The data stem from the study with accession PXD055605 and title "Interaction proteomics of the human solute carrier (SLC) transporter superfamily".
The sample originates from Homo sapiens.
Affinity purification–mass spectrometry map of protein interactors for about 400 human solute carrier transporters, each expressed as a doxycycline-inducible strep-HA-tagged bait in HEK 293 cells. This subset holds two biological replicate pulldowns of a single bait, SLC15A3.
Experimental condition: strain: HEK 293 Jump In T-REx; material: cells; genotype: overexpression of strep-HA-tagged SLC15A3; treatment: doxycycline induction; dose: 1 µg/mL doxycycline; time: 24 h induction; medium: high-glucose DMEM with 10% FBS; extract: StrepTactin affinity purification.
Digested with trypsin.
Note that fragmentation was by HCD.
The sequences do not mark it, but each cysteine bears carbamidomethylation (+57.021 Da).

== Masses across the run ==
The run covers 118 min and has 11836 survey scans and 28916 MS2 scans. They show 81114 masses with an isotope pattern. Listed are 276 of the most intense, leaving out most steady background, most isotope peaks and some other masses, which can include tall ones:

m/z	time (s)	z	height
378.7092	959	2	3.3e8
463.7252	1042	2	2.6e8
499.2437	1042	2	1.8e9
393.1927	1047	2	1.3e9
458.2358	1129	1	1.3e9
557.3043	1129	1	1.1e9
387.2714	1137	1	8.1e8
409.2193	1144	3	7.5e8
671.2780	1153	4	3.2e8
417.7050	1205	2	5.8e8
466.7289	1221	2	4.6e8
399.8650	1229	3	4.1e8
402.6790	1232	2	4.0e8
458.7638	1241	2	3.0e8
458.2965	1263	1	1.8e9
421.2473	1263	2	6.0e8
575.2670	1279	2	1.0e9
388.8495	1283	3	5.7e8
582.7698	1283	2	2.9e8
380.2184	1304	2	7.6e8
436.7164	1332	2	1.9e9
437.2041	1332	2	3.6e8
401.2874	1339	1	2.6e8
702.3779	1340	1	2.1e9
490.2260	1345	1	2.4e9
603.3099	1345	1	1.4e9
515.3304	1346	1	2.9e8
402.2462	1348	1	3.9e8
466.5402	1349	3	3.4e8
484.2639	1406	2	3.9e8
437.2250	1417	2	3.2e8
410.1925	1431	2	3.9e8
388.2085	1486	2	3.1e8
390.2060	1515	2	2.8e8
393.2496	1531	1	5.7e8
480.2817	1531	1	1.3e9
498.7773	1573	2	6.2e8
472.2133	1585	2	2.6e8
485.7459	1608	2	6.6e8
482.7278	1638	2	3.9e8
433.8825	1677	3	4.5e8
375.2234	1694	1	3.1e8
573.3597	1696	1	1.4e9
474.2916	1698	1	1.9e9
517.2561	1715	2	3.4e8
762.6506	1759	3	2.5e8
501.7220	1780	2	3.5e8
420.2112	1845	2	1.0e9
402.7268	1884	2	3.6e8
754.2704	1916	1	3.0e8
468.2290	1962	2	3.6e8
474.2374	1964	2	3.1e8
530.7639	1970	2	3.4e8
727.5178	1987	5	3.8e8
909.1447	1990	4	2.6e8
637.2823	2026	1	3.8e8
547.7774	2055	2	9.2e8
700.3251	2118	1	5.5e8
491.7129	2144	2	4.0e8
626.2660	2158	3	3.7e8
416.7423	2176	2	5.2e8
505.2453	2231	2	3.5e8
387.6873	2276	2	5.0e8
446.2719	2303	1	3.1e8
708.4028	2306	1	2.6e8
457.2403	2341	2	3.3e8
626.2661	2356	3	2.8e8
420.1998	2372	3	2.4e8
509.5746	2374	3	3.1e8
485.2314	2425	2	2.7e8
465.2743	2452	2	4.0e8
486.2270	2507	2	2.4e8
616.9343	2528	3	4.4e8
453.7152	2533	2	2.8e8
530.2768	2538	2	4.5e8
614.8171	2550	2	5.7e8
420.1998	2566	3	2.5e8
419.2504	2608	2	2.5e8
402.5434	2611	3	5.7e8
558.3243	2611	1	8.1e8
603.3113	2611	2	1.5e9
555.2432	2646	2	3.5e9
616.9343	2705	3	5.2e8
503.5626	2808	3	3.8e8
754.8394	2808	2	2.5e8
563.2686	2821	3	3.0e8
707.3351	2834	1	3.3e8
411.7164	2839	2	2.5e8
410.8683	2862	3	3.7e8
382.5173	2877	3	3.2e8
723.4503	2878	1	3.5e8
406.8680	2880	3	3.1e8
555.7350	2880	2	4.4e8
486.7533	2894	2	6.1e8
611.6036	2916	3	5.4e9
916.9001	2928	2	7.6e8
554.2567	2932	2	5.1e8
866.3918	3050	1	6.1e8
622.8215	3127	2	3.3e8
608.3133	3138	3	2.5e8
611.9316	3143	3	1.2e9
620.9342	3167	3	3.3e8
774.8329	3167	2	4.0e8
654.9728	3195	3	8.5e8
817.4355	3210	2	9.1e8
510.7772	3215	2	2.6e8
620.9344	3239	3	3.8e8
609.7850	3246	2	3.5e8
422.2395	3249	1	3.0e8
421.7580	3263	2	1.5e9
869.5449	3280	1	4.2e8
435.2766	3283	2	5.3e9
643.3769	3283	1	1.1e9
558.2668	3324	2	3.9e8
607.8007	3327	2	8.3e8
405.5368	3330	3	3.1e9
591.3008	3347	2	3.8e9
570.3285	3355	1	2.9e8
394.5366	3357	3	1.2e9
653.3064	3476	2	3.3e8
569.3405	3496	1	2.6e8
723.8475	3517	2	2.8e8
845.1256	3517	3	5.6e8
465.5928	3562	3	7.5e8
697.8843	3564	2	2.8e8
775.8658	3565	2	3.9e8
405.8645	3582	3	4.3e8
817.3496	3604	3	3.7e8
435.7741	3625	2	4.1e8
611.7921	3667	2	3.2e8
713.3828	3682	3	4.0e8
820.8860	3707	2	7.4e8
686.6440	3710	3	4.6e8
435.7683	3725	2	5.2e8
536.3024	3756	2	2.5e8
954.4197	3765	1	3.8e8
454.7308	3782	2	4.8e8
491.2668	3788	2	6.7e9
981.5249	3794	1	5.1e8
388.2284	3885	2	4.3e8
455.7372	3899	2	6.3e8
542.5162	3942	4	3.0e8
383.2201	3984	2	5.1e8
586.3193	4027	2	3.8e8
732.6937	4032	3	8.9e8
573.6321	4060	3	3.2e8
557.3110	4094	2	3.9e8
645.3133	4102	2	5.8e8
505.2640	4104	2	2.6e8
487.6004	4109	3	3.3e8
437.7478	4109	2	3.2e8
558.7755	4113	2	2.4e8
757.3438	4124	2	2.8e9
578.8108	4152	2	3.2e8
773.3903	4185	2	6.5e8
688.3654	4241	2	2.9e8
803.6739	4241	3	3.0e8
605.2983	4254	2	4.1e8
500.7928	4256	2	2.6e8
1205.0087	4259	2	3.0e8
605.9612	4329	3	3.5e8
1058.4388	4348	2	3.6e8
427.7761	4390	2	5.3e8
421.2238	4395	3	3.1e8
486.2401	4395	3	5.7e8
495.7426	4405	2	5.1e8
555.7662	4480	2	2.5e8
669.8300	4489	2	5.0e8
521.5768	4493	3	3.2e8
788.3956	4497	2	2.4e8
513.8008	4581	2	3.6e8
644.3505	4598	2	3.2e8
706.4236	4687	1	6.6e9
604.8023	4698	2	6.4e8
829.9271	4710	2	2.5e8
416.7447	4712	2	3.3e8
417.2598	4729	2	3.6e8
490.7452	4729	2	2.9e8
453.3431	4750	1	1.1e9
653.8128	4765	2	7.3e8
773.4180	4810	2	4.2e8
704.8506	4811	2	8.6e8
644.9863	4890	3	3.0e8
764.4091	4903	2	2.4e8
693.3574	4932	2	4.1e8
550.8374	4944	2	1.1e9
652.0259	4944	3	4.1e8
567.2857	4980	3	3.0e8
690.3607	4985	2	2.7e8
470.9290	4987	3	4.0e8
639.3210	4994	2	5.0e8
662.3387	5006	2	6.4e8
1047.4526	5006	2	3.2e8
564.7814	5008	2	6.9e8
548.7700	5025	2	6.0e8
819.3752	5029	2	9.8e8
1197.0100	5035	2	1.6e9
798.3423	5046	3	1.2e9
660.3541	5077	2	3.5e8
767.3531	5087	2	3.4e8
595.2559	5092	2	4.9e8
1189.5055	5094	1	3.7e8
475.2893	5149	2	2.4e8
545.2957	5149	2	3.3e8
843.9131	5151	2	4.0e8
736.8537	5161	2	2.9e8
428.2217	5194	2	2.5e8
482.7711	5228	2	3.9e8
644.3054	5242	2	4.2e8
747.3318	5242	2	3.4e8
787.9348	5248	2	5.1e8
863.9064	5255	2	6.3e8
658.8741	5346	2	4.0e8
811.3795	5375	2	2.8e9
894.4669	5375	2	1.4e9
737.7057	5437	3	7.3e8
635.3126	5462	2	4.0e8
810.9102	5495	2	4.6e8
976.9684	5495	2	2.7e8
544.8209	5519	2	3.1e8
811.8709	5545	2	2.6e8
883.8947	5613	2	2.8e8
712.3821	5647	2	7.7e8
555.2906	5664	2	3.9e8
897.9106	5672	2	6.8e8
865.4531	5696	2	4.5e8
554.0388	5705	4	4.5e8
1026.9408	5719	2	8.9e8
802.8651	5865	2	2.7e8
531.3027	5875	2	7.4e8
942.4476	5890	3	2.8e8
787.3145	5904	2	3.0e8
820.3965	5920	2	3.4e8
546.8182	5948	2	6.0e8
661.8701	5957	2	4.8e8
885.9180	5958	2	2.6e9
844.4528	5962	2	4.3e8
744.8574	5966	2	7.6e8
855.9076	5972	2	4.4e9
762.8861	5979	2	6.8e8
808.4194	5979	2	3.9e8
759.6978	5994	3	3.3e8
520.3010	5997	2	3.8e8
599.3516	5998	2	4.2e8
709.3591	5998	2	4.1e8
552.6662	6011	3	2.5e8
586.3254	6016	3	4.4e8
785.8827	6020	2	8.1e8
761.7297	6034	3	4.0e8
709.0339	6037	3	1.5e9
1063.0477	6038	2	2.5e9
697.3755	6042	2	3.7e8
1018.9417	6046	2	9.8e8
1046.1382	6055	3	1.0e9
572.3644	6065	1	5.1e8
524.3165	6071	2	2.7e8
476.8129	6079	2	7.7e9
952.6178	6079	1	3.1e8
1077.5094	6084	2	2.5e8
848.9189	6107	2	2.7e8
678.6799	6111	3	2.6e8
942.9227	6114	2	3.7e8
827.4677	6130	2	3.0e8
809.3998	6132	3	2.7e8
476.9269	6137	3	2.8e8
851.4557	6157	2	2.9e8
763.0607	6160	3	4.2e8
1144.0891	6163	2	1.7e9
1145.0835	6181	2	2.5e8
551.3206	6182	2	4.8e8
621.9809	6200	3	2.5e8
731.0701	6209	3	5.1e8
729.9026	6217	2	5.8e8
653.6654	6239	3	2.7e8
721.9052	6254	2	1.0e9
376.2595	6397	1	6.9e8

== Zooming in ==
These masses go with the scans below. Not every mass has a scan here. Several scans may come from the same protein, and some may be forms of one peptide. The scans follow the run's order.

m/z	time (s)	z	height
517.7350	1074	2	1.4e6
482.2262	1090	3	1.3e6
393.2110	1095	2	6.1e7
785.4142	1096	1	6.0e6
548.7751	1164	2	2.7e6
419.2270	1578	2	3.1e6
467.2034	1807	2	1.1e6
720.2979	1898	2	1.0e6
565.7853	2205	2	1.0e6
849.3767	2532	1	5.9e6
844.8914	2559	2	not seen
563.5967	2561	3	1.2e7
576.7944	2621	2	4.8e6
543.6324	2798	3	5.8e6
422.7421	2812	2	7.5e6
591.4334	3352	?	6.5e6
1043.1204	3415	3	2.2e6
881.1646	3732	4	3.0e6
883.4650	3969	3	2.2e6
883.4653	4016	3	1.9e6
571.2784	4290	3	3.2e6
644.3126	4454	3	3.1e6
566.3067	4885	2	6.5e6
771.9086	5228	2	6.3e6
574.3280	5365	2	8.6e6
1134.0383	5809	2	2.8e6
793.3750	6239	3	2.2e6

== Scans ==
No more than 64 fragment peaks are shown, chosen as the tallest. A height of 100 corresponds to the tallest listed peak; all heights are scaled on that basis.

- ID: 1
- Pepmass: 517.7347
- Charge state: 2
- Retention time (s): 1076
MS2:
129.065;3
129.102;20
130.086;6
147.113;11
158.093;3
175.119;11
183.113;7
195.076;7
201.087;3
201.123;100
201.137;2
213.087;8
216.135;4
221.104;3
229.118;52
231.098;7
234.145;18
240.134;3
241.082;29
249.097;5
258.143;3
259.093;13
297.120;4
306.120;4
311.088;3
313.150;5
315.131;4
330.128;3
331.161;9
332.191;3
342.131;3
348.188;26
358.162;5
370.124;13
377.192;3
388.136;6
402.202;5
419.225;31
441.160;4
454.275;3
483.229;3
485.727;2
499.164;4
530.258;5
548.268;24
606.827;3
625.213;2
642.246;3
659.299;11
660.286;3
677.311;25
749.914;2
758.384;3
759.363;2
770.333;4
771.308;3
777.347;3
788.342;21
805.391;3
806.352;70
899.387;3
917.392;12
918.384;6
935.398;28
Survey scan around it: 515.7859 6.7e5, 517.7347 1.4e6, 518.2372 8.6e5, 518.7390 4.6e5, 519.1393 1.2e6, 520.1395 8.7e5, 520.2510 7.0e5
Assignment: VEEEEANSK
Confidence: very high
Also possible: none found
Protein: Transmembrane and coiled-coil domain-containing protein 3 (TMCO3, Q6UWJ1)
Annotated peaks:
| m/z | ion |
|---|---|
| 147.113 | y1 |
| 234.145 | y2 |
| 348.188 | y3 |
| 419.225 | y4 |
| 548.268 | y5 |
| 677.311 | y6 |
| 806.352 | y7 |
| 935.398 | y8 |
| 229.118 | b2 |
| 358.162 | b3 |
| 129.102 | y1-H2O |
| 130.086 | y1-NH3 |
| 216.135 | y2-H2O |
| 331.161 | y3-NH3 |
| 402.202 | y4-NH3 |
| 530.258 | y5-H2O |
| 659.299 | y6-H2O |
| 660.286 | y6-NH3 |
| 788.342 | y7-H2O |
| 917.392 | y8-H2O |
| 201.123 | a2 |
| 201.087 | internal-EA |
| 231.098 | internal-EE-CO |
| 241.082 | internal-EE-H2O |
| 259.093 | internal-EE |
| 297.120 | internal-EAN-H2O |
| 315.131 | internal-EAN |
| 330.128 | internal-EEA |
| 370.124 | internal-EEE-H2O |
| 388.136 | internal-EEE |

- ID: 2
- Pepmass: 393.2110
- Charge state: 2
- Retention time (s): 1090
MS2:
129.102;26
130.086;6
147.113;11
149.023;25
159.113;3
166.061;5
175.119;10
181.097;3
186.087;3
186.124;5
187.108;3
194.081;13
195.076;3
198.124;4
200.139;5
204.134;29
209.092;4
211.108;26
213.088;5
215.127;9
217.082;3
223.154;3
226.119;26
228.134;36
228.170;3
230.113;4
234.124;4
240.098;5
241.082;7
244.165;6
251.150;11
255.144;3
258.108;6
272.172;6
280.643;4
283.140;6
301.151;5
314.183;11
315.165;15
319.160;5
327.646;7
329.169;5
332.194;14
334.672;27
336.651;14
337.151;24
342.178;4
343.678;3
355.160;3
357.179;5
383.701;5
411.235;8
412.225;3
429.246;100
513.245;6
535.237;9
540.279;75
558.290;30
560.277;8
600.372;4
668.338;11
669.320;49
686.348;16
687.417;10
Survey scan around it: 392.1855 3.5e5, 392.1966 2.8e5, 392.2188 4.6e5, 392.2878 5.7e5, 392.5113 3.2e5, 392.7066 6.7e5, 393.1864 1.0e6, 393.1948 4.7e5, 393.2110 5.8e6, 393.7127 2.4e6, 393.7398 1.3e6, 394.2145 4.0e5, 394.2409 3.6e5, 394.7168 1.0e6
Assignment: VQEPQGK
Confidence: very high
Also possible: none found
Protein: Vitamin K epoxide reductase complex subunit 1 (VKORC1, Q9BQB6)
Annotated peaks:
| m/z | ion |
|---|---|
| 147.113 | y1 |
| 204.134 | y2 |
| 332.194 | y3 |
| 429.246 | y4 |
| 215.127 | y4²⁺ |
| 558.290 | y5 |
| 686.348 | y6 |
| 343.678 | y6²⁺ |
| 228.134 | b2 |
| 357.179 | b3 |
| 129.102 | y1-H2O |
| 130.086 | y1-NH3 |
| 186.124 | y2-H2O |
| 187.108 | y2-NH3 |
| 314.183 | y3-H2O |
| 315.165 | y3-NH3 |
| 411.235 | y4-H2O |
| 540.279 | y5-H2O |
| 668.338 | y6-H2O |
| 669.320 | y6-NH3 |
| 334.672 | y6-H2O²⁺ |
| 211.108 | b2-NH3 |
| 200.139 | a2 |
| 186.087 | internal-QG |
| 198.124 | internal-PQ-CO |
| 226.119 | internal-PQ |
| 230.113 | internal-QE-CO |
| 240.098 | internal-QE-H2O |
| 258.108 | internal-QE |
| 283.140 | internal-PQG |
| 337.151 | internal-QEP-H2O |
| 355.160 | internal-QEP |

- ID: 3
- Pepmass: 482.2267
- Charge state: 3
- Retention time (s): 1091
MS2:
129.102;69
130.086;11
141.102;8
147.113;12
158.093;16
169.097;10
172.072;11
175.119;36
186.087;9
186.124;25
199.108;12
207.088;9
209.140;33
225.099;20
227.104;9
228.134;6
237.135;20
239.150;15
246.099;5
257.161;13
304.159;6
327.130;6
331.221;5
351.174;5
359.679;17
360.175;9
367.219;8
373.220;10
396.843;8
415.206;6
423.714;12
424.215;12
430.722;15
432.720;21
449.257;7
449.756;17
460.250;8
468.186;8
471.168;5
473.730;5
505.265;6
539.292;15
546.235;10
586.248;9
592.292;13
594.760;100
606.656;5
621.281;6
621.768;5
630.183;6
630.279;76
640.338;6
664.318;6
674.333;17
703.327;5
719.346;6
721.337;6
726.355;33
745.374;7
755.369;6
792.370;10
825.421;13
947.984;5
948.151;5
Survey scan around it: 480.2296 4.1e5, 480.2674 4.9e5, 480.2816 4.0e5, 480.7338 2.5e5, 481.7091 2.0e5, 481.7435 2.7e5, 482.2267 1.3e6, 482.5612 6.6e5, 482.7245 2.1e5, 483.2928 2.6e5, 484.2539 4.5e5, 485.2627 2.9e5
Assignment: GKAPEEDEEERR
Confidence: very high
Also possible: none found
Protein: Mitochondrial inner membrane m-AAA protease component paraplegin (SPG7, Q9UQ90)
Annotated peaks:
| m/z | ion |
|---|---|
| 175.119 | y1 |
| 331.221 | y2 |
| 359.679 | y5²⁺ |
| 546.235 | y8²⁺ |
| 594.760 | y9²⁺ |
| 396.843 | y9³⁺ |
| 630.279 | y10²⁺ |
| 186.124 | b2 |
| 257.161 | b3 |
| 158.093 | y1-NH3 |
| 586.248 | y9-NH3²⁺ |
| 621.768 | y10-NH3²⁺ |
| 169.097 | b2-NH3 |
| 239.150 | b3-H2O |

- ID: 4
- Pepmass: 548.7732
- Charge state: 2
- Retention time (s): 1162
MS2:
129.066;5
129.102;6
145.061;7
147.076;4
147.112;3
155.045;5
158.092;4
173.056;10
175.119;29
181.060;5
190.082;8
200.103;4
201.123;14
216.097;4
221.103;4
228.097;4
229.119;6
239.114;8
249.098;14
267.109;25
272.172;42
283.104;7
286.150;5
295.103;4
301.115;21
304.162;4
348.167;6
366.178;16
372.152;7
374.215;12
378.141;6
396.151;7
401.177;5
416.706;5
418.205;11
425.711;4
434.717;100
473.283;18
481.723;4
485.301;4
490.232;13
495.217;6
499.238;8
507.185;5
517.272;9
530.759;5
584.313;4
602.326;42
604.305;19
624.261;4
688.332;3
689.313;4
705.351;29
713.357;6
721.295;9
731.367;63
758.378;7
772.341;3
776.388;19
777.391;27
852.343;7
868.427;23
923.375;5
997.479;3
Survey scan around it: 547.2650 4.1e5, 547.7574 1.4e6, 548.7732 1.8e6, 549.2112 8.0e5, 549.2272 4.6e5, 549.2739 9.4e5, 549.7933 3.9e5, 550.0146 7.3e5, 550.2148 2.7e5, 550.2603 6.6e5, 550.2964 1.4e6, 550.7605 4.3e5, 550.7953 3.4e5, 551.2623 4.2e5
Assignment: VEHEEVAQR
Confidence: very high
Also possible: none found
Protein: Transmembrane and coiled-coil domain-containing protein 3 (TMCO3, Q6UWJ1)
Annotated peaks:
| m/z | ion |
|---|---|
| 175.119 | y1 |
| 374.215 | y3 |
| 473.283 | y4 |
| 602.326 | y5 |
| 731.367 | y6 |
| 868.427 | y7 |
| 434.717 | y7²⁺ |
| 499.238 | y8²⁺ |
| 229.119 | b2 |
| 366.178 | b3 |
| 495.217 | b4 |
| 624.261 | b5 |
| 158.092 | y1-NH3 |
| 286.150 | y2-NH3 |
| 584.313 | y5-H2O |
| 713.357 | y6-H2O |
| 425.711 | y7-H2O²⁺ |
| 490.232 | y8-H2O²⁺ |
| 348.167 | b3-H2O |
| 201.123 | a2 |
| 200.103 | internal-AQ |
| 239.114 | internal-EH-CO |
| 249.098 | internal-EH-H2O |
| 267.109 | internal-EH |
| 378.141 | internal-EHE-H2O |
| 396.151 | internal-EHE |

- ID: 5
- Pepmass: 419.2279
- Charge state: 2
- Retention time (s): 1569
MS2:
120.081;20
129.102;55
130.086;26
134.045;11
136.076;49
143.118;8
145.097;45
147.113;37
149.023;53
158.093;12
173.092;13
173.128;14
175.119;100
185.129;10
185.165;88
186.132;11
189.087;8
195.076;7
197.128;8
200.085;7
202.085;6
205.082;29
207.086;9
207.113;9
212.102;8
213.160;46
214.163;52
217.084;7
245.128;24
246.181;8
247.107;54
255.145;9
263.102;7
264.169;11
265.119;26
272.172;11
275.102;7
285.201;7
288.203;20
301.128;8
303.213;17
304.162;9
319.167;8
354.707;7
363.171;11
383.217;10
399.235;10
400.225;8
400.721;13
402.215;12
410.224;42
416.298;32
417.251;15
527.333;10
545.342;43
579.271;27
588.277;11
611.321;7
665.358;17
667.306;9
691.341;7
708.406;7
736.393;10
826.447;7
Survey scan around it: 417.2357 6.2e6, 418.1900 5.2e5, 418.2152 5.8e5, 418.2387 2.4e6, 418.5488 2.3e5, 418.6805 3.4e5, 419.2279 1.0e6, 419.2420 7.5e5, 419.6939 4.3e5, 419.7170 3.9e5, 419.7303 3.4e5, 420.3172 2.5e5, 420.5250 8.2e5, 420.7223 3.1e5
Assignment: TAGYQAVK
Confidence: high
Also possible: none found
Protein: Sentrin-specific protease 1 (SENP1, Q9P0U3)
Annotated peaks:
| m/z | ion |
|---|---|
| 147.113 | y1 |
| 246.181 | y2 |
| 665.358 | y6 |
| 736.393 | y7 |
| 173.092 | b2 |
| 691.341 | b7 |
| 129.102 | y1-H2O |
| 130.086 | y1-NH3 |
| 212.102 | b3-H2O |
| 145.097 | a2 |
| 410.224 | precursor-H2O²⁺ |
| 136.076 | Y immonium |

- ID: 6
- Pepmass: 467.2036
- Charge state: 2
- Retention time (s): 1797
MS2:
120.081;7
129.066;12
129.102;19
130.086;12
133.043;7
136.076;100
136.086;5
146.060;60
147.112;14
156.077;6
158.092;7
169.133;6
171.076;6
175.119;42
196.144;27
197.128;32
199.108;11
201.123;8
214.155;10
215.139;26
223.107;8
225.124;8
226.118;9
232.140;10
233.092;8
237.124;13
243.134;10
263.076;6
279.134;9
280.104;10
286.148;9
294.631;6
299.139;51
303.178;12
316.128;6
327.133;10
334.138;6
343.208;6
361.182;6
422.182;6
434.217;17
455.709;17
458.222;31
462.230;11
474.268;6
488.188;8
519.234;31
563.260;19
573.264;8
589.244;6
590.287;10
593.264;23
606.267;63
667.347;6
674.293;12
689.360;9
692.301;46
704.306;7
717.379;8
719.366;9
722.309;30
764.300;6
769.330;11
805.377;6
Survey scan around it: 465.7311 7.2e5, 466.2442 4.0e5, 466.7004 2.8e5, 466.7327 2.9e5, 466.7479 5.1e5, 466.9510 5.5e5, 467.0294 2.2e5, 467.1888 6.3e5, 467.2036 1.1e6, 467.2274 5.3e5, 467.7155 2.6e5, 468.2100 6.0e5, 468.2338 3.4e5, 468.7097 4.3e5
Assignment: YYSPSCR isolated at M+1
Confidence: very high
Also possible: none found
Protein: Phosphatidylinositol N-acetylglucosaminyltransferase subunit H (PIGH, Q14442)
Annotated peaks:
| m/z | ion |
|---|---|
| 175.119 | y1 |
| 422.182 | y3 |
| 519.234 | y4 |
| 606.267 | y5 |
| 769.330 | y6 |
| 327.133 | b2 |
| 158.092 | y1-NH3 |
| 589.244 | y5-NH3 |
| 294.631 | y5-H2O²⁺ |
| 299.139 | a2 |
| 133.043 | C(cam) immonium |
| 136.076 | Y immonium |

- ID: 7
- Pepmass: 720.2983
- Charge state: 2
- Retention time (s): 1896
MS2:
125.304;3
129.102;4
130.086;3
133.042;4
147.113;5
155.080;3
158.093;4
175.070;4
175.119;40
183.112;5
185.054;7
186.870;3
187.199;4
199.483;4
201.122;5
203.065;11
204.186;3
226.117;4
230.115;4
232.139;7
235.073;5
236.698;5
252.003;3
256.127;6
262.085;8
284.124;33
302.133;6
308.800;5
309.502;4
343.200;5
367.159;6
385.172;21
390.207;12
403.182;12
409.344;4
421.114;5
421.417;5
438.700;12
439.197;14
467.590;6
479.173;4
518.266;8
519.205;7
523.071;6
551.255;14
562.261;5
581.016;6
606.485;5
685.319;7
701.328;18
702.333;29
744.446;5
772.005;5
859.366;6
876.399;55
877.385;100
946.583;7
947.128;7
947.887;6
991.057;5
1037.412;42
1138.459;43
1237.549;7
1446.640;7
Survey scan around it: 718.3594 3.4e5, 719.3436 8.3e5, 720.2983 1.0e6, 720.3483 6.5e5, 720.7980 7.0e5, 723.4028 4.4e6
Assignment: DSVTCPTCQ[+0.9840]GTGR
Confidence: low
Also possible: none found
Protein: Transmembrane protein 106B (TMEM106B, Q9NUM4), if the peptide is right
Annotated peaks:
| m/z | ion |
|---|---|
| 175.119 | y1 |
| 232.139 | y2 |
| 390.207 | y4 |
| 877.385 | y8 |
| 439.197 | y8²⁺ |
| 1037.412 | y9 |
| 519.205 | y9²⁺ |
| 1138.459 | y10 |
| 1237.549 | y11 |
| 203.065 | b2 |
| 302.133 | b3 |
| 403.182 | b4 |
| 158.093 | y1-NH3 |
| 859.366 | y8-H2O |
| 185.054 | b2-H2O |
| 284.124 | b3-H2O |
| 385.172 | b4-H2O |
| 175.070 | a2 |
| 183.112 | internal-VT-H2O |
| 201.122 | internal-VT |
| 262.085 | internal-TC |
| 133.042 | C(cam) immonium |

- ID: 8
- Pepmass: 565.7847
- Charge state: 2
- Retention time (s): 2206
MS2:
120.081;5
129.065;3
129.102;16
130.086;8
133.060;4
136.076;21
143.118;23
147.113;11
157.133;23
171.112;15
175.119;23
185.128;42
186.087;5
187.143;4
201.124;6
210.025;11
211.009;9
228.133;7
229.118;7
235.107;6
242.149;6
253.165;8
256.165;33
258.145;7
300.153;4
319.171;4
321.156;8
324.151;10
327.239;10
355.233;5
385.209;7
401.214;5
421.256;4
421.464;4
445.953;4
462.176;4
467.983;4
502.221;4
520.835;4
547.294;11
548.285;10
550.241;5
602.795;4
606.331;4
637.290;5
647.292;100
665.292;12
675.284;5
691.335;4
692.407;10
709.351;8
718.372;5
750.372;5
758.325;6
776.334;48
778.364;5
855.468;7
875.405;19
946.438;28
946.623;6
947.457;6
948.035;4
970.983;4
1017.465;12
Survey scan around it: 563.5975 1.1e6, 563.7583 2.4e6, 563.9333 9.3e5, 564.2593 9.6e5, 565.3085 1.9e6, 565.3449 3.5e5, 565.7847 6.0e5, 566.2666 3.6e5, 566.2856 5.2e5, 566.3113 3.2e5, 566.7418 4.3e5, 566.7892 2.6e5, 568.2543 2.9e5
Assignment: LAAVEPACGSR
Confidence: very high
Also possible: none found
Protein: NEDD4 family-interacting protein 1 (NDFIP1, Q9BT67)
Annotated peaks:
| m/z | ion |
|---|---|
| 175.119 | y1 |
| 319.171 | y3 |
| 550.241 | y5 |
| 647.292 | y6 |
| 324.151 | y6²⁺ |
| 776.334 | y7 |
| 875.405 | y8 |
| 946.438 | y9 |
| 185.128 | b2 |
| 256.165 | b3 |
| 355.233 | b4 |
| 462.176 | y4-NH3 |
| 758.325 | y7-H2O |
| 157.133 | a2 |
| 327.239 | a4 |
| 143.118 | internal-AV-CO |
| 171.112 | internal-AV |
| 201.124 | internal-VE-CO |
| 229.118 | internal-VE |
| 242.149 | internal-AAV |
| 300.153 | internal-AVE |

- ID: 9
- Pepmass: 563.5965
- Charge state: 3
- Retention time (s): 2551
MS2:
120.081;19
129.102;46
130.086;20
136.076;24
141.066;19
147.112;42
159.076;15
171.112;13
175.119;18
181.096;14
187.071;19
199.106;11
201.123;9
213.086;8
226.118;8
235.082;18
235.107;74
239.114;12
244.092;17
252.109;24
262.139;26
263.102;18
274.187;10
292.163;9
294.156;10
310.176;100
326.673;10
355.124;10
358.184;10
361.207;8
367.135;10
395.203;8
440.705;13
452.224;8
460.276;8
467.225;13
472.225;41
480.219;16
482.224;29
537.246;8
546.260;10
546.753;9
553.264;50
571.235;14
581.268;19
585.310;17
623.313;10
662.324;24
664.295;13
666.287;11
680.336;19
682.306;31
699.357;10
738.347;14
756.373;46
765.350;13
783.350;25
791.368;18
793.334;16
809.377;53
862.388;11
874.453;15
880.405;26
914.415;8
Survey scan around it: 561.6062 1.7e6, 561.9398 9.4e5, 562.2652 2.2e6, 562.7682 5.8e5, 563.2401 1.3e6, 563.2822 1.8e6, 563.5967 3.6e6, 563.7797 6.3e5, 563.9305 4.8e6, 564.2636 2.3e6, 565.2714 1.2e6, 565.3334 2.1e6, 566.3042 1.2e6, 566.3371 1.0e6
Assignment: ADGVHTVEPTEAGDYK
Confidence: very high
Also possible: none found
Protein: Transmembrane emp24 domain-containing protein 1 (TMED1, Q13445)
Annotated peaks:
| m/z | ion |
|---|---|
| 147.112 | y1 |
| 310.176 | y2 |
| 482.224 | y4 |
| 553.264 | y5 |
| 682.306 | y6 |
| 783.350 | y7 |
| 880.405 | y8 |
| 440.705 | y8²⁺ |
| 187.071 | b2 |
| 244.092 | b3 |
| 480.219 | b5 |
| 581.268 | b6 |
| 680.336 | b7 |
| 809.377 | b8 |
| 129.102 | y1-H2O |
| 130.086 | y1-NH3 |
| 292.163 | y2-H2O |
| 664.295 | y6-H2O |
| 862.388 | y8-H2O |
| 662.324 | b7-H2O |
| 791.368 | b8-H2O |
| 159.076 | a2 |
| 452.224 | a5 |
| 171.112 | internal-PT-CO |
| 181.096 | internal-PT-H2O |
| 199.106 | internal-PT |
| 201.123 | internal-TV |
| 239.114 | internal-HT |
| 294.156 | internal-GVH |
| 395.203 | internal-GVHT |
| 467.225 | internal-HTVE |
| 571.235 | internal-PTEAGD |
| 136.076 | Y immonium |

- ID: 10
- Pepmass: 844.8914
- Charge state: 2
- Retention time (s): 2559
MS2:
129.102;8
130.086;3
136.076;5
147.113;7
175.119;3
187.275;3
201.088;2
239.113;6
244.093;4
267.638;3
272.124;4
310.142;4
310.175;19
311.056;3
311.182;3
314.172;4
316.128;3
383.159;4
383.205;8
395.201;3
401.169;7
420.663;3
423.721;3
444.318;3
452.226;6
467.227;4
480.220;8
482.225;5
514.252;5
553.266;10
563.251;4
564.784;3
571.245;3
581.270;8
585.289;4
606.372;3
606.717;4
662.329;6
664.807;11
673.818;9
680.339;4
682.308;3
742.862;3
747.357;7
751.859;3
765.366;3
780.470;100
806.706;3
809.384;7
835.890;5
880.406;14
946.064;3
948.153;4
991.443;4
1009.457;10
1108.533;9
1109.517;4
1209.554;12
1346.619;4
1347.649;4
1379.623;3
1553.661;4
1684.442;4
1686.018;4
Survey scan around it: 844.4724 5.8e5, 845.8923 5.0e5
Same neutral mass as scan 9, in a different charge state and at about the same time. The peaks in common include scan 9's b7, b8, y1, y2, y4, y5, y6 and y8.
Assignment: ADGVHTVEPTEAGDYK
Confidence: very high
Also possible: none found
Protein: Transmembrane emp24 domain-containing protein 1 (TMED1, Q13445)
Annotated peaks:
| m/z | ion |
|---|---|
| 147.113 | y1 |
| 310.175 | y2 |
| 482.225 | y4 |
| 553.266 | y5 |
| 682.308 | y6 |
| 880.406 | y8 |
| 1009.457 | y9 |
| 1108.533 | y10 |
| 1209.554 | y11 |
| 1346.619 | y12 |
| 673.818 | y12²⁺ |
| 751.859 | y14²⁺ |
| 244.093 | b3 |
| 480.220 | b5 |
| 581.270 | b6 |
| 680.339 | b7 |
| 809.384 | b8 |
| 1379.623 | b14 |
| 129.102 | y1-H2O |
| 130.086 | y1-NH3 |
| 991.443 | y9-H2O |
| 664.807 | y12-H2O²⁺ |
| 742.862 | y14-H2O²⁺ |
| 563.251 | b6-H2O |
| 662.329 | b7-H2O |
| 452.226 | a5 |
| 835.890 | precursor-H2O²⁺ |
| 201.088 | internal-EA |
| 239.113 | internal-HT |
| 272.124 | internal-DGV |
| 467.227 | internal-HTVE |
| 136.076 | Y immonium |

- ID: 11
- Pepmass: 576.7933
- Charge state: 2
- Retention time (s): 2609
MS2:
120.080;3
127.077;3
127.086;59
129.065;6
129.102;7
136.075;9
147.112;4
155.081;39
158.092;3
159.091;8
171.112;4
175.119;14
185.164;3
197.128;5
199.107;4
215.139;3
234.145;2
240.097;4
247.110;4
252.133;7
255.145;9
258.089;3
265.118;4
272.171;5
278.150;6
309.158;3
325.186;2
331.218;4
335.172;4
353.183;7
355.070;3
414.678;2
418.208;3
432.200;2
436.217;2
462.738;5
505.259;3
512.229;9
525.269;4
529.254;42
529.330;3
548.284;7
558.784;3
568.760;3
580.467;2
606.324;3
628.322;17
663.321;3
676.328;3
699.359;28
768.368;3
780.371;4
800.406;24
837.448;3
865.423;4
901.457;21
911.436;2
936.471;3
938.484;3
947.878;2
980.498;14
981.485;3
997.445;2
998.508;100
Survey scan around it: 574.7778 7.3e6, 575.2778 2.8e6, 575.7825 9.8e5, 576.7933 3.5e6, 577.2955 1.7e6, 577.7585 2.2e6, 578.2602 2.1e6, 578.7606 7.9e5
Assignment: GPPTTAVPCPR
Confidence: very high
Also possible: none found
Protein: Protein FAM8A1 (FAM8A1, Q9UBU6)
Annotated peaks:
| m/z | ion |
|---|---|
| 175.119 | y1 |
| 272.171 | y2 |
| 432.200 | y3 |
| 529.254 | y4 |
| 628.322 | y5 |
| 699.359 | y6 |
| 800.406 | y7 |
| 901.457 | y8 |
| 998.508 | y9 |
| 548.284 | y10²⁺ |
| 155.081 | b2 |
| 252.133 | b3 |
| 353.183 | b4 |
| 525.269 | b6 |
| 158.092 | y1-NH3 |
| 255.145 | y2-NH3 |
| 512.229 | y4-NH3 |
| 980.498 | y9-H2O |
| 981.485 | y9-NH3 |
| 335.172 | b4-H2O |
| 436.217 | b5-H2O |
| 606.324 | b7-H2O |
| 127.086 | a2 |
| 325.186 | a4 |
| 171.112 | internal-AV |
| 197.128 | internal-VP |
| 199.107 | internal-PT |
| 258.089 | internal-PC |

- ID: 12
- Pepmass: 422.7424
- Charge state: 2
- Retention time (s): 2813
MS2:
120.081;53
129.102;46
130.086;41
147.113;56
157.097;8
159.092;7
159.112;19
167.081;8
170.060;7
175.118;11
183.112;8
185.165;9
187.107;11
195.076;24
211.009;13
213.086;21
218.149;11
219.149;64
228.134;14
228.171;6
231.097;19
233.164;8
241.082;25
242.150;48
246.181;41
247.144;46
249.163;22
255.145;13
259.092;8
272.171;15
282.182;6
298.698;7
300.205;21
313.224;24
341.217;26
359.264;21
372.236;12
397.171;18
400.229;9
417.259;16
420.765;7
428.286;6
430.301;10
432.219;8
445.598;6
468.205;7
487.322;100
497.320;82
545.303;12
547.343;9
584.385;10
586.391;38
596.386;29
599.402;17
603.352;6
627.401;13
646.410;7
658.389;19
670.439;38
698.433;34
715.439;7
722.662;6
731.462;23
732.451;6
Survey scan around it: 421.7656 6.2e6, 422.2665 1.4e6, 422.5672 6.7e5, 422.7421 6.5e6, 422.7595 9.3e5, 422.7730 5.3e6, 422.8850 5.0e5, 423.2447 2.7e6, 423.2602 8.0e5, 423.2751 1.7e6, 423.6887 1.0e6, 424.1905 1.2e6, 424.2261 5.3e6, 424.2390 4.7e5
Assignment: EELNIVK
Confidence: high
Also possible: none found
Protein: Eukaryotic translation initiation factor 2D (EIF2D, P41214)
Annotated peaks:
| m/z | ion |
|---|---|
| 147.113 | y1 |
| 246.181 | y2 |
| 359.264 | y3 |
| 586.391 | y5 |
| 715.439 | y6 |
| 259.092 | b2 |
| 129.102 | y1-H2O |
| 130.086 | y1-NH3 |
| 228.171 | y2-H2O |
| 241.082 | b2-H2O |
| 468.205 | b4-H2O |
| 231.097 | a2 |

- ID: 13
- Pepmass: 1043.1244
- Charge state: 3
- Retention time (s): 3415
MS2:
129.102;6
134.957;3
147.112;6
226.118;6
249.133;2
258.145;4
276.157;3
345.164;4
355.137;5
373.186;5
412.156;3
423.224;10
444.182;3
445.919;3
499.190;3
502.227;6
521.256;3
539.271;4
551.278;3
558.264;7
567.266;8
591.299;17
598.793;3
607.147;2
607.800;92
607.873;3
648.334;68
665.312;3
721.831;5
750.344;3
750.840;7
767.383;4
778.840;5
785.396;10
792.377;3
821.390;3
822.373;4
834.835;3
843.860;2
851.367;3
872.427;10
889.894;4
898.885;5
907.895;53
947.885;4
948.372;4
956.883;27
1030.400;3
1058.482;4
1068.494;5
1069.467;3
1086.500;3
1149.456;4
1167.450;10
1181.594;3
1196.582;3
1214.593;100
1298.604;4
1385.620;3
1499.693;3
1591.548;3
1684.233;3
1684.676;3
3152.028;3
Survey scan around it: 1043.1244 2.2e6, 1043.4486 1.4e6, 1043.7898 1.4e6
Assignment: no peptide assigned

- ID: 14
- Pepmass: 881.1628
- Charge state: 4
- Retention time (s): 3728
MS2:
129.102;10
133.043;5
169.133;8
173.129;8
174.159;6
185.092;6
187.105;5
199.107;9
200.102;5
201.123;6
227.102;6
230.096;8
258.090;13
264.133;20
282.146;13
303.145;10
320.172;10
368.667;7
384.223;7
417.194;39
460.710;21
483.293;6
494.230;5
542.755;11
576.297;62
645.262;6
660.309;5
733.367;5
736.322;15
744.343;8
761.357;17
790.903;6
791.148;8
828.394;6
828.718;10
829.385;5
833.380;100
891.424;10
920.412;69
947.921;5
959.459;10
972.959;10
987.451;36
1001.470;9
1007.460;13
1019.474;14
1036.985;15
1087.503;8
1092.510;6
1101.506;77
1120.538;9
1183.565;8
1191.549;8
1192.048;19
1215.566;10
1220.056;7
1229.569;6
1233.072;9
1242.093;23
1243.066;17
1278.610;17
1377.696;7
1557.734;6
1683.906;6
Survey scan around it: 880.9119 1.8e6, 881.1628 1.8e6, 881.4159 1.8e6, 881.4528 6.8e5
Assignment: unknown

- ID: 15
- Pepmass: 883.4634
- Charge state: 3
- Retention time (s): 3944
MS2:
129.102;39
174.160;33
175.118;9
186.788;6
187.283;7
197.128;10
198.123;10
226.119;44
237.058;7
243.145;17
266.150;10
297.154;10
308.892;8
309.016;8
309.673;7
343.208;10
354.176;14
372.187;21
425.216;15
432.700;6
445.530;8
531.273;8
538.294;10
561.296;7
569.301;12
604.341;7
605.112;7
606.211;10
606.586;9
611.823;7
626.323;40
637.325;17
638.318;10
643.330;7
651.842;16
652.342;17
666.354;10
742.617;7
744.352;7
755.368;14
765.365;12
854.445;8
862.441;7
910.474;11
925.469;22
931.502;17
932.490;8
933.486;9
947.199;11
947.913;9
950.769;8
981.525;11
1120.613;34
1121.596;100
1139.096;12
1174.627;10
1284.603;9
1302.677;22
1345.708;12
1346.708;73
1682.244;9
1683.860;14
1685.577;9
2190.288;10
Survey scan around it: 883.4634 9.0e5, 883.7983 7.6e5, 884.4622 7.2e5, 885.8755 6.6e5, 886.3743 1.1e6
Assignment: NKEPPAPAQQLQPQPVAVQ[+0.9840]GPEPAR
Confidence: very high
Also possible: none found
Protein: Putative divalent cation/proton antiporter TMEM165 (TMEM165, Q9HC07)
Annotated peaks:
| m/z | ion |
|---|---|
| 175.118 | y1 |
| 343.208 | y3 |
| 569.301 | y5 |
| 626.323 | y6 |
| 755.368 | y7 |
| 854.445 | y8 |
| 925.469 | y9 |
| 1121.596 | y11 |
| 561.296 | y11²⁺ |
| 1346.708 | y13 |
| 1139.096 | y22²⁺ |
| 243.145 | b2 |
| 372.187 | b3 |
| 637.325 | b6 |
| 933.486 | b9 |
| 531.273 | b10²⁺ |
| 1174.627 | b11 |
| 1302.677 | b12 |
| 651.842 | b12²⁺ |
| 226.119 | b2-NH3 |
| 354.176 | b3-H2O |
| 643.330 | b12-NH3²⁺ |
| 197.128 | internal-PV |
| 266.150 | internal-PPA |
| 297.154 | internal-PAQ |
| 425.216 | internal-PAQQ |
| 538.294 | internal-PAQQL |
| 666.354 | internal-PAQQLQ |
| 652.342 | b12²⁺ isotope |

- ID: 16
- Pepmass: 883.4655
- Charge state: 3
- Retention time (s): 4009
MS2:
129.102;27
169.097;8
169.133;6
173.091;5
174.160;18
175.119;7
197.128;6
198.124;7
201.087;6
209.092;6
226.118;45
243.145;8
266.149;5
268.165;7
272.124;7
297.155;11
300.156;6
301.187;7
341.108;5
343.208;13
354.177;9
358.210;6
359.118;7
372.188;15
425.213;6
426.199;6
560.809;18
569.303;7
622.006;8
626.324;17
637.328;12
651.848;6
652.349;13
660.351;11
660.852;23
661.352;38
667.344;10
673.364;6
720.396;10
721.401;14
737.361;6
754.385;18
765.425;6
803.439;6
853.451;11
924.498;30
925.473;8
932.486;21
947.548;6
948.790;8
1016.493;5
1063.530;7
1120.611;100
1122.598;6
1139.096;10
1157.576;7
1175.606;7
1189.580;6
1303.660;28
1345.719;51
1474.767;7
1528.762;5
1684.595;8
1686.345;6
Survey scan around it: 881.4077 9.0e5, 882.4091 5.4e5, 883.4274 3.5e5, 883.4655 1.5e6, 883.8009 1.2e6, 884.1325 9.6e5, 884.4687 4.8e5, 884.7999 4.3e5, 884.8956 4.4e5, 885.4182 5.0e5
Same precursor as scan 15. A modification may sit on another residue here, which would move the fragments between the two sites. Recurring here: that scan's b2, b3, b6, y1, y3, y5, y6 and y22²⁺.
Assignment: NKEPPAPAQQ[+0.9840]LQPQPVAVQGPEPAR
Confidence: low
Also possible: NKEPPAPAQ[+0.9840]QLQPQPVAVQGPEPAR - very low; NKEPPAPAQQLQ[+0.9840]PQPVAVQGPEPAR - very low
Positional isomers that this scan does not fully resolve.
Protein: Putative divalent cation/proton antiporter TMEM165 (TMEM165, Q9HC07)
Annotated peaks (top candidate):
| m/z | ion |
|---|---|
| 175.119 | y1 |
| 343.208 | y3 |
| 569.303 | y5 |
| 626.324 | y6 |
| 754.385 | y7 |
| 853.451 | y8 |
| 1120.611 | y11 |
| 560.809 | y11²⁺ |
| 1345.719 | y13 |
| 673.364 | y13²⁺ |
| 1139.096 | y22²⁺ |
| 243.145 | b2 |
| 372.188 | b3 |
| 637.328 | b6 |
| 1175.606 | b11 |
| 1303.660 | b12 |
| 1528.762 | b14 |
| 737.361 | y7-NH3 |
| 226.118 | b2-NH3 |
| 354.177 | b3-H2O |
| 169.097 | internal-PA |
| 169.133 | internal-PV-CO |
| 197.128 | internal-PV |
| 266.149 | internal-PPA |
| 268.165 | internal-PVA |
| 297.155 | internal-PAQ |
| 426.199 | internal-PAQQ[+0.9840] |
| 667.344 | internal-PAQQ[+0.9840]LQ |

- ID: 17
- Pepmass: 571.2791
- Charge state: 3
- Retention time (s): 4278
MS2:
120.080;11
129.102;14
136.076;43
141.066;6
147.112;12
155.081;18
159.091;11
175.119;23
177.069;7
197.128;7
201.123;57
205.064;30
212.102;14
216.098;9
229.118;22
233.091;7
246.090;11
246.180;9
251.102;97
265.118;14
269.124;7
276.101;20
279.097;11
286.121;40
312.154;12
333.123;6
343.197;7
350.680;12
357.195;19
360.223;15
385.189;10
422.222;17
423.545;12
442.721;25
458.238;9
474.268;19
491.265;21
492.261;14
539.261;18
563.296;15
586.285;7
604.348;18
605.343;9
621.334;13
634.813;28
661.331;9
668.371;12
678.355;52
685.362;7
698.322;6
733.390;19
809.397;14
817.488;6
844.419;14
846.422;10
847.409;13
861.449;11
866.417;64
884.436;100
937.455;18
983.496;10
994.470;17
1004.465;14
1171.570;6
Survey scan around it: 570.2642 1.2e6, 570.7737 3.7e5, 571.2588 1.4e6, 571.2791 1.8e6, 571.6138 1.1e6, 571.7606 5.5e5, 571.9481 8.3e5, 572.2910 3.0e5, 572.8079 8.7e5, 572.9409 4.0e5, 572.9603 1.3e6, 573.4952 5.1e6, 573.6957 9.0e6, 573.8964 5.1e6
Assignment: DLTNPGMVPSHGFSPR
Confidence: very high
Also possible: none found
Protein: Integral membrane protein GPR137B (GPR137B, O60478)
Annotated peaks:
| m/z | ion |
|---|---|
| 175.119 | y1 |
| 563.296 | y5 |
| 350.680 | y6²⁺ |
| 884.436 | y8 |
| 442.721 | y8²⁺ |
| 983.496 | y9 |
| 492.261 | y9²⁺ |
| 1171.570 | y11 |
| 586.285 | y11²⁺ |
| 634.813 | y12²⁺ |
| 229.118 | b2 |
| 385.189 | y7-H2O²⁺ |
| 866.417 | y8-H2O |
| 312.154 | b3-H2O |
| 994.470 | b10-H2O |
| 201.123 | a2 |
| 269.124 | internal-NPG |
| 286.121 | internal-PGM |
| 120.080 | F immonium |
Likely also present: DYQELMNVK (2+, m/z 570.27): y1 147.112, y2 246.180, b2 279.097, y3 360.223, y4 491.265, y5 604.348, y6 733.390, y7 861.449

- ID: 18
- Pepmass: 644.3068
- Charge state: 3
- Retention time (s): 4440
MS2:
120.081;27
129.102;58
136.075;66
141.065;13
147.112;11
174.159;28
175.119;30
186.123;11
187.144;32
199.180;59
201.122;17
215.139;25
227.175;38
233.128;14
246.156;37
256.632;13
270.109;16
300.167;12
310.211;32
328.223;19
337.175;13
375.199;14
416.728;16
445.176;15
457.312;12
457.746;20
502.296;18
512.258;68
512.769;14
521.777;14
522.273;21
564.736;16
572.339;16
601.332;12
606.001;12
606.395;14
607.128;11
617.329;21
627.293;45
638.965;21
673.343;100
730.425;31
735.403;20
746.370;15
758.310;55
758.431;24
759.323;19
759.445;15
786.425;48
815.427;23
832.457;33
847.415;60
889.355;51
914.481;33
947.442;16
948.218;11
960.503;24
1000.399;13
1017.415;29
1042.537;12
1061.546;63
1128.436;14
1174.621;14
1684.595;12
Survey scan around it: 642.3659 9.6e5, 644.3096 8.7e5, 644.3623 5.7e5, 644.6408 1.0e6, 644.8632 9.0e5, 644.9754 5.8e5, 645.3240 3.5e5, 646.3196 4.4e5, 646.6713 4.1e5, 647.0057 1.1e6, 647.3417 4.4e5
Assignment: RPFSQGLQQMMDHEAR
Confidence: very high
Also possible: none found
Protein: Mitochondrial inner membrane m-AAA protease component paraplegin (SPG7, Q9UQ90)
Annotated peaks:
| m/z | ion |
|---|---|
| 175.119 | y1 |
| 246.156 | y2 |
| 375.199 | y3 |
| 512.258 | y4 |
| 256.632 | y4²⁺ |
| 627.293 | y5 |
| 889.355 | y7 |
| 1017.415 | y8 |
| 201.122 | b3²⁺ |
| 673.343 | b6 |
| 337.175 | b6²⁺ |
| 786.425 | b7 |
| 914.481 | b8 |
| 457.746 | b8²⁺ |
| 1042.537 | b9 |
| 521.777 | b9²⁺ |
| 1000.399 | y8-NH3 |
| 564.736 | y9-NH3²⁺ |
| 512.769 | b9-H2O²⁺ |
| 758.431 | a7 |
| 120.081 | F immonium |

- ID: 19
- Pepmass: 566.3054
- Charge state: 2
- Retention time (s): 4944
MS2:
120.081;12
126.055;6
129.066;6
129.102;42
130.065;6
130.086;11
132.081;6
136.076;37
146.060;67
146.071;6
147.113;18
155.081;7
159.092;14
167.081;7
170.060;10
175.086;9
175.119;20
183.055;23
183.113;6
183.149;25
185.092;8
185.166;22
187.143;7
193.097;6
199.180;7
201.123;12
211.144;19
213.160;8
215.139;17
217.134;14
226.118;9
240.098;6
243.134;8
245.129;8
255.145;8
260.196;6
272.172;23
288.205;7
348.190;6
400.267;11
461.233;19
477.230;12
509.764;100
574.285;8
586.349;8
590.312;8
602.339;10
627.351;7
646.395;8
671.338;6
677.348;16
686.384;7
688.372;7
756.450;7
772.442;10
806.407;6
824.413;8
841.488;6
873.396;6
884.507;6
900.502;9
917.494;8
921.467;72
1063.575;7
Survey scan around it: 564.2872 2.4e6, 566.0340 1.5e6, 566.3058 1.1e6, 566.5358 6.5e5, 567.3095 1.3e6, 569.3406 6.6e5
Assignment: IPPFSLESNK
Confidence: very high
Also possible: none found
Protein: Polymerase delta-interacting protein 2 (POLDIP2, Q9Y2S7)
Annotated peaks:
| m/z | ion |
|---|---|
| 147.113 | y1 |
| 348.190 | y3 |
| 477.230 | y4 |
| 590.312 | y5 |
| 677.348 | y6 |
| 824.413 | y7 |
| 921.467 | y8 |
| 461.233 | y8²⁺ |
| 509.764 | y9²⁺ |
| 211.144 | b2 |
| 129.102 | y1-H2O |
| 130.086 | y1-NH3 |
| 806.407 | y7-H2O |
| 183.149 | a2 |
| 574.285 | internal-PFSLE |
| 671.338 | internal-PPFSLE |
| 120.081 | F immonium |

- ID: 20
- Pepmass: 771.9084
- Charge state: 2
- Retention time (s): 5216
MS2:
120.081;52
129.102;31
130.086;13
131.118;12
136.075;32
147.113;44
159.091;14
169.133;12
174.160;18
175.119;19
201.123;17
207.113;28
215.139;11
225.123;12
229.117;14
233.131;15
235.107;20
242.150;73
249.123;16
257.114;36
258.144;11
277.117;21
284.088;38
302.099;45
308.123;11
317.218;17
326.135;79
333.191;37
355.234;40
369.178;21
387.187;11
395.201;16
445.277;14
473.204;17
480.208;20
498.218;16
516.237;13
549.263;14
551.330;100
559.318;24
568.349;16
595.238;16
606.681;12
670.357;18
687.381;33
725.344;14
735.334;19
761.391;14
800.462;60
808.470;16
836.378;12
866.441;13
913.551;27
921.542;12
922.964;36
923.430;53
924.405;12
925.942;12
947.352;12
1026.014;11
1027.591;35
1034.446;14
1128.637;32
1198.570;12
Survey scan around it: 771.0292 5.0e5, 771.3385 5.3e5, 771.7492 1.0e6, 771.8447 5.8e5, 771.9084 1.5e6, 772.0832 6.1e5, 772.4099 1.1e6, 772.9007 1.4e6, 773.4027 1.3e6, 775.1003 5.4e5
Assignment: EGDLTNLLQNQAVK
Confidence: very high
Also possible: none found
Protein: Fanconi anemia group I protein (FANCI, Q9NVI1)
Annotated peaks:
| m/z | ion |
|---|---|
| 147.113 | y1 |
| 317.218 | y3 |
| 445.277 | y4 |
| 559.318 | y5 |
| 687.381 | y6 |
| 800.462 | y7 |
| 913.551 | y8 |
| 1027.591 | y9 |
| 1128.637 | y10 |
| 302.099 | b3 |
| 516.237 | b5 |
| 129.102 | y1-H2O |
| 130.086 | y1-NH3 |
| 670.357 | y6-NH3 |
| 284.088 | b3-H2O |
| 498.218 | b5-H2O |
| 725.344 | b7-H2O |
| 355.234 | internal-LLQ |
| 387.187 | internal-GDLT |

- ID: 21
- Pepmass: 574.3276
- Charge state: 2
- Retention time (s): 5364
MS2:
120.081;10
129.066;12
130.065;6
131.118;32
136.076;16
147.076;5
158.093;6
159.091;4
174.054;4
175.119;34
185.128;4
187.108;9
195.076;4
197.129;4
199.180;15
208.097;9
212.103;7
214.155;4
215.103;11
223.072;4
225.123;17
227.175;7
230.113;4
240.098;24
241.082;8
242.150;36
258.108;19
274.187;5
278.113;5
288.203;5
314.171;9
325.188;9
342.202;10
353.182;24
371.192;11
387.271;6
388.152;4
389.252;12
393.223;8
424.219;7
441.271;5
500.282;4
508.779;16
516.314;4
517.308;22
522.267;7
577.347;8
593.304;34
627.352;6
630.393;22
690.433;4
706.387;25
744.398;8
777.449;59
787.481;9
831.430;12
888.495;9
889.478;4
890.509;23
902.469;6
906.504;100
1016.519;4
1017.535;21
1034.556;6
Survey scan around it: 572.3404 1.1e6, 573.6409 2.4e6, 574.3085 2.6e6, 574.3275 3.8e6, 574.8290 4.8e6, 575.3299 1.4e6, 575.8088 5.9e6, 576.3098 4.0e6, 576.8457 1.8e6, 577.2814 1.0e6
Assignment: LQEFLQTLR
Confidence: very high
Also possible: none found
Protein: Fanconi anemia group I protein (FANCI, Q9NVI1)
Annotated peaks:
| m/z | ion |
|---|---|
| 175.119 | y1 |
| 288.203 | y2 |
| 389.252 | y3 |
| 517.308 | y4 |
| 630.393 | y5 |
| 906.504 | y7 |
| 1034.556 | y8 |
| 242.150 | b2 |
| 371.192 | b3 |
| 158.093 | y1-NH3 |
| 500.282 | y4-NH3 |
| 888.495 | y7-H2O |
| 889.478 | y7-NH3 |
| 1017.535 | y8-NH3 |
| 508.779 | y8-H2O²⁺ |
| 225.123 | b2-NH3 |
| 353.182 | b3-H2O |
| 214.155 | a2 |
| 212.103 | internal-QT-H2O |
| 230.113 | internal-QT |
| 240.098 | internal-QE-H2O |
| 258.108 | internal-QE |
| 120.081 | F immonium |

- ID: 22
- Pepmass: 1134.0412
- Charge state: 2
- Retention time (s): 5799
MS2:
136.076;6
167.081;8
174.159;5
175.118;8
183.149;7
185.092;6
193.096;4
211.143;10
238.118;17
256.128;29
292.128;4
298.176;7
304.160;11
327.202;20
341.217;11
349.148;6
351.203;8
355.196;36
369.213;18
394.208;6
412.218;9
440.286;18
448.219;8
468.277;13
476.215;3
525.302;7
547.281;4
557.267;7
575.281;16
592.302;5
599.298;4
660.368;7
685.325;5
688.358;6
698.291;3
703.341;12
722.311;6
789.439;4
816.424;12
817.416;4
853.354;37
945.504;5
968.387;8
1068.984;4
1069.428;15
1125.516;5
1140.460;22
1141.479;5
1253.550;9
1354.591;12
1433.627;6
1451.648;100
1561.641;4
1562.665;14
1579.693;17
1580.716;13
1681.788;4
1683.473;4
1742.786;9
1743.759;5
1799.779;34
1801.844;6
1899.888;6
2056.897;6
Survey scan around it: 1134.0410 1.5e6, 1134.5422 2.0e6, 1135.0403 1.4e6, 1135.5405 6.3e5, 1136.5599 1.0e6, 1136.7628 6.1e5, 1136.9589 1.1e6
Assignment: IPSAVGYQPTLATDMGTMQ[+0.9840]ER
Confidence: high
Also possible: none found
Protein: ATP synthase F(1) complex subunit beta, mitochondrial (ATP5F1B, P06576)
Annotated peaks:
| m/z | ion |
|---|---|
| 175.118 | y1 |
| 304.160 | y2 |
| 722.311 | y6 |
| 853.354 | y7 |
| 968.387 | y8 |
| 1069.428 | y9 |
| 1140.460 | y10 |
| 1253.550 | y11 |
| 1354.591 | y12 |
| 1451.648 | y13 |
| 1579.693 | y14 |
| 1742.786 | y15 |
| 1799.779 | y16 |
| 2056.897 | y19 |
| 211.143 | b2 |
| 298.176 | b3 |
| 369.213 | b4 |
| 468.277 | b5 |
| 525.302 | b6 |
| 688.358 | b7 |
| 816.424 | b8 |
| 1433.627 | y13-H2O |
| 1562.665 | y14-NH3 |
| 1068.984 | y20-NH3²⁺ |
| 351.203 | b4-H2O |
| 183.149 | a2 |
| 341.217 | a4 |
| 440.286 | a5 |
| 660.368 | a7 |
| 1125.516 | precursor-NH3²⁺ |
| 167.081 | internal-PS-H2O |
| 185.092 | internal-PS |
| 238.118 | internal-PSA-H2O |
| 256.128 | internal-PSA |
| 292.128 | internal-YQ |
| 349.148 | internal-GYQ |
| 355.196 | internal-PSAV |
| 412.218 | internal-PSAVG |
| 448.219 | internal-VGYQ |
| 575.281 | internal-PSAVGY |
| 599.298 | internal-PTLATD |
| 136.076 | Y immonium |

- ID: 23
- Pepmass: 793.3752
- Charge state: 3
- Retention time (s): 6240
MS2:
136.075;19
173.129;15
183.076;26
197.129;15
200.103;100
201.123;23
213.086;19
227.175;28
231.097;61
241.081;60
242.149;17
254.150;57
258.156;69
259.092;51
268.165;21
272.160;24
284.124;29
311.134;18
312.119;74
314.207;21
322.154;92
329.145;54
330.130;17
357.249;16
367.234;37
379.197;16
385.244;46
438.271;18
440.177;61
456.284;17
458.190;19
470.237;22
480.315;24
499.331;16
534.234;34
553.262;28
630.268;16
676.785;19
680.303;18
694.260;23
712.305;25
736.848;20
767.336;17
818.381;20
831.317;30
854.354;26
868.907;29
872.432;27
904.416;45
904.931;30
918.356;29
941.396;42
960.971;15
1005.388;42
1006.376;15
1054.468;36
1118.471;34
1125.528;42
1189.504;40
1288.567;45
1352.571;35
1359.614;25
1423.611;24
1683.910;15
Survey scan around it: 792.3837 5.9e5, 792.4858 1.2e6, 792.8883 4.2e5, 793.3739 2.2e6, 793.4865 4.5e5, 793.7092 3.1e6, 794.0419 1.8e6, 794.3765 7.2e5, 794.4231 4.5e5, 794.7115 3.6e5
Assignment: EEAQLATVLAYALSSHCPDM[+15.9949]R
Confidence: very high
Also possible: none found
Protein: Beta-1,4-glucuronyltransferase 1 (B4GAT1, O43505)
Annotated peaks:
| m/z | ion |
|---|---|
| 322.154 | y2 |
| 534.234 | y4 |
| 694.260 | y5 |
| 831.317 | y6 |
| 918.356 | y7 |
| 1005.388 | y8 |
| 1118.471 | y9 |
| 1189.504 | y10 |
| 1352.571 | y11 |
| 676.785 | y11²⁺ |
| 1423.611 | y12 |
| 712.305 | y12²⁺ |
| 818.381 | y14²⁺ |
| 868.907 | y15²⁺ |
| 904.416 | y16²⁺ |
| 960.971 | y17²⁺ |
| 259.092 | b2 |
| 330.130 | b3 |
| 458.190 | b4 |
| 258.156 | y2-CH4SO |
| 470.237 | y4-CH4SO |
| 630.268 | y5-CH4SO |
| 854.354 | y7-CH4SO |
| 1054.468 | y9-CH4SO |
| 1288.567 | y11-CH4SO |
| 1359.614 | y12-CH4SO |
| 872.432 | y16-CH4SO²⁺ |
| 241.081 | b2-H2O |
| 312.119 | b3-H2O |
| 440.177 | b4-H2O |
| 553.262 | b5-H2O |
| 231.097 | a2 |
| 173.129 | internal-TV-CO |
| 200.103 | internal-AQ |
| 201.123 | internal-TV |
| 213.086 | internal-PD |
| 242.149 | internal-QL |
| 254.150 | internal-ATV-H2O |
| 272.160 | internal-ATV |
| 311.134 | internal-EAQ-H2O |
| 314.207 | internal-TVL |
| 329.145 | internal-EAQ |
| 385.244 | internal-LATV |
| 136.075 | Y immonium |

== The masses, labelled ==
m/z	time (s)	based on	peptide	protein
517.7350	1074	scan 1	VEEEEANSK	TMCO3
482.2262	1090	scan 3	GKAPEEDEEERR	SPG7
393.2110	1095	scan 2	VQEPQGK	VKORC1
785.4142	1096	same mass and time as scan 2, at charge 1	VQEPQGK	VKORC1
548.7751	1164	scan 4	VEHEEVAQR	TMCO3
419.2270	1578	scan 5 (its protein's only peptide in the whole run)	TAGYQAVK	SENP1 (rests on one peptide)
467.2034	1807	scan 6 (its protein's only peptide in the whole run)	YYSPSCR isolated at M+1	PIGH (rests on one peptide)
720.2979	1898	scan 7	DSVTCPTCQ[+0.9840]GTGR (uncertain)	TMEM106B, if the peptide is right
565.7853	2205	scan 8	LAAVEPACGSR	NDFIP1
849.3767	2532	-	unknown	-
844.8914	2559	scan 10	ADGVHTVEPTEAGDYK	TMED1
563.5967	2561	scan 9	ADGVHTVEPTEAGDYK	TMED1
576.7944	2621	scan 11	GPPTTAVPCPR	FAM8A1
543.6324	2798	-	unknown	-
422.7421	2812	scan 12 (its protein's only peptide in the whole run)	EELNIVK	EIF2D (rests on one peptide)
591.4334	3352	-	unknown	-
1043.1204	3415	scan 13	unknown	-
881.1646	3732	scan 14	unknown	-
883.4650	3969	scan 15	NKEPPAPAQQLQPQPVAVQ[+0.9840]GPEPAR	TMEM165
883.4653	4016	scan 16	NKEPPAPAQQ[+0.9840]LQPQPVAVQGPEPAR (site uncertain)	TMEM165
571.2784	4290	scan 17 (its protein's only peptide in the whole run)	DLTNPGMVPSHGFSPR	GPR137B (rests on one peptide)
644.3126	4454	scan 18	RPFSQGLQQMMDHEAR	SPG7
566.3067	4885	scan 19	IPPFSLESNK	POLDIP2
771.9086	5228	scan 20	EGDLTNLLQNQAVK	FANCI
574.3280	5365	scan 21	LQEFLQTLR	FANCI
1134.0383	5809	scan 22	IPSAVGYQPTLATDMGTMQ[+0.9840]ER	ATP5F1B
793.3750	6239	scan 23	EEAQLATVLAYALSSHCPDM[+15.9949]R	B4GAT1

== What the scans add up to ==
- Scans 1 and 4: 2 peptides of Transmembrane and coiled-coil domain-containing protein 3 (TMCO3, Q6UWJ1). These scans cover residues 23-31 and 220-228 of its 677 residues.
- Scans 3 and 18: 2 peptides of Mitochondrial inner membrane m-AAA protease component paraplegin (SPG7, Q9UQ90). These scans cover residues 118-129 and 689-704 of its 795 residues.
- Scans 20 and 21: 2 peptides of Fanconi anemia group I protein (FANCI, Q9NVI1). These scans cover residues 17-39 of its 1328 residues.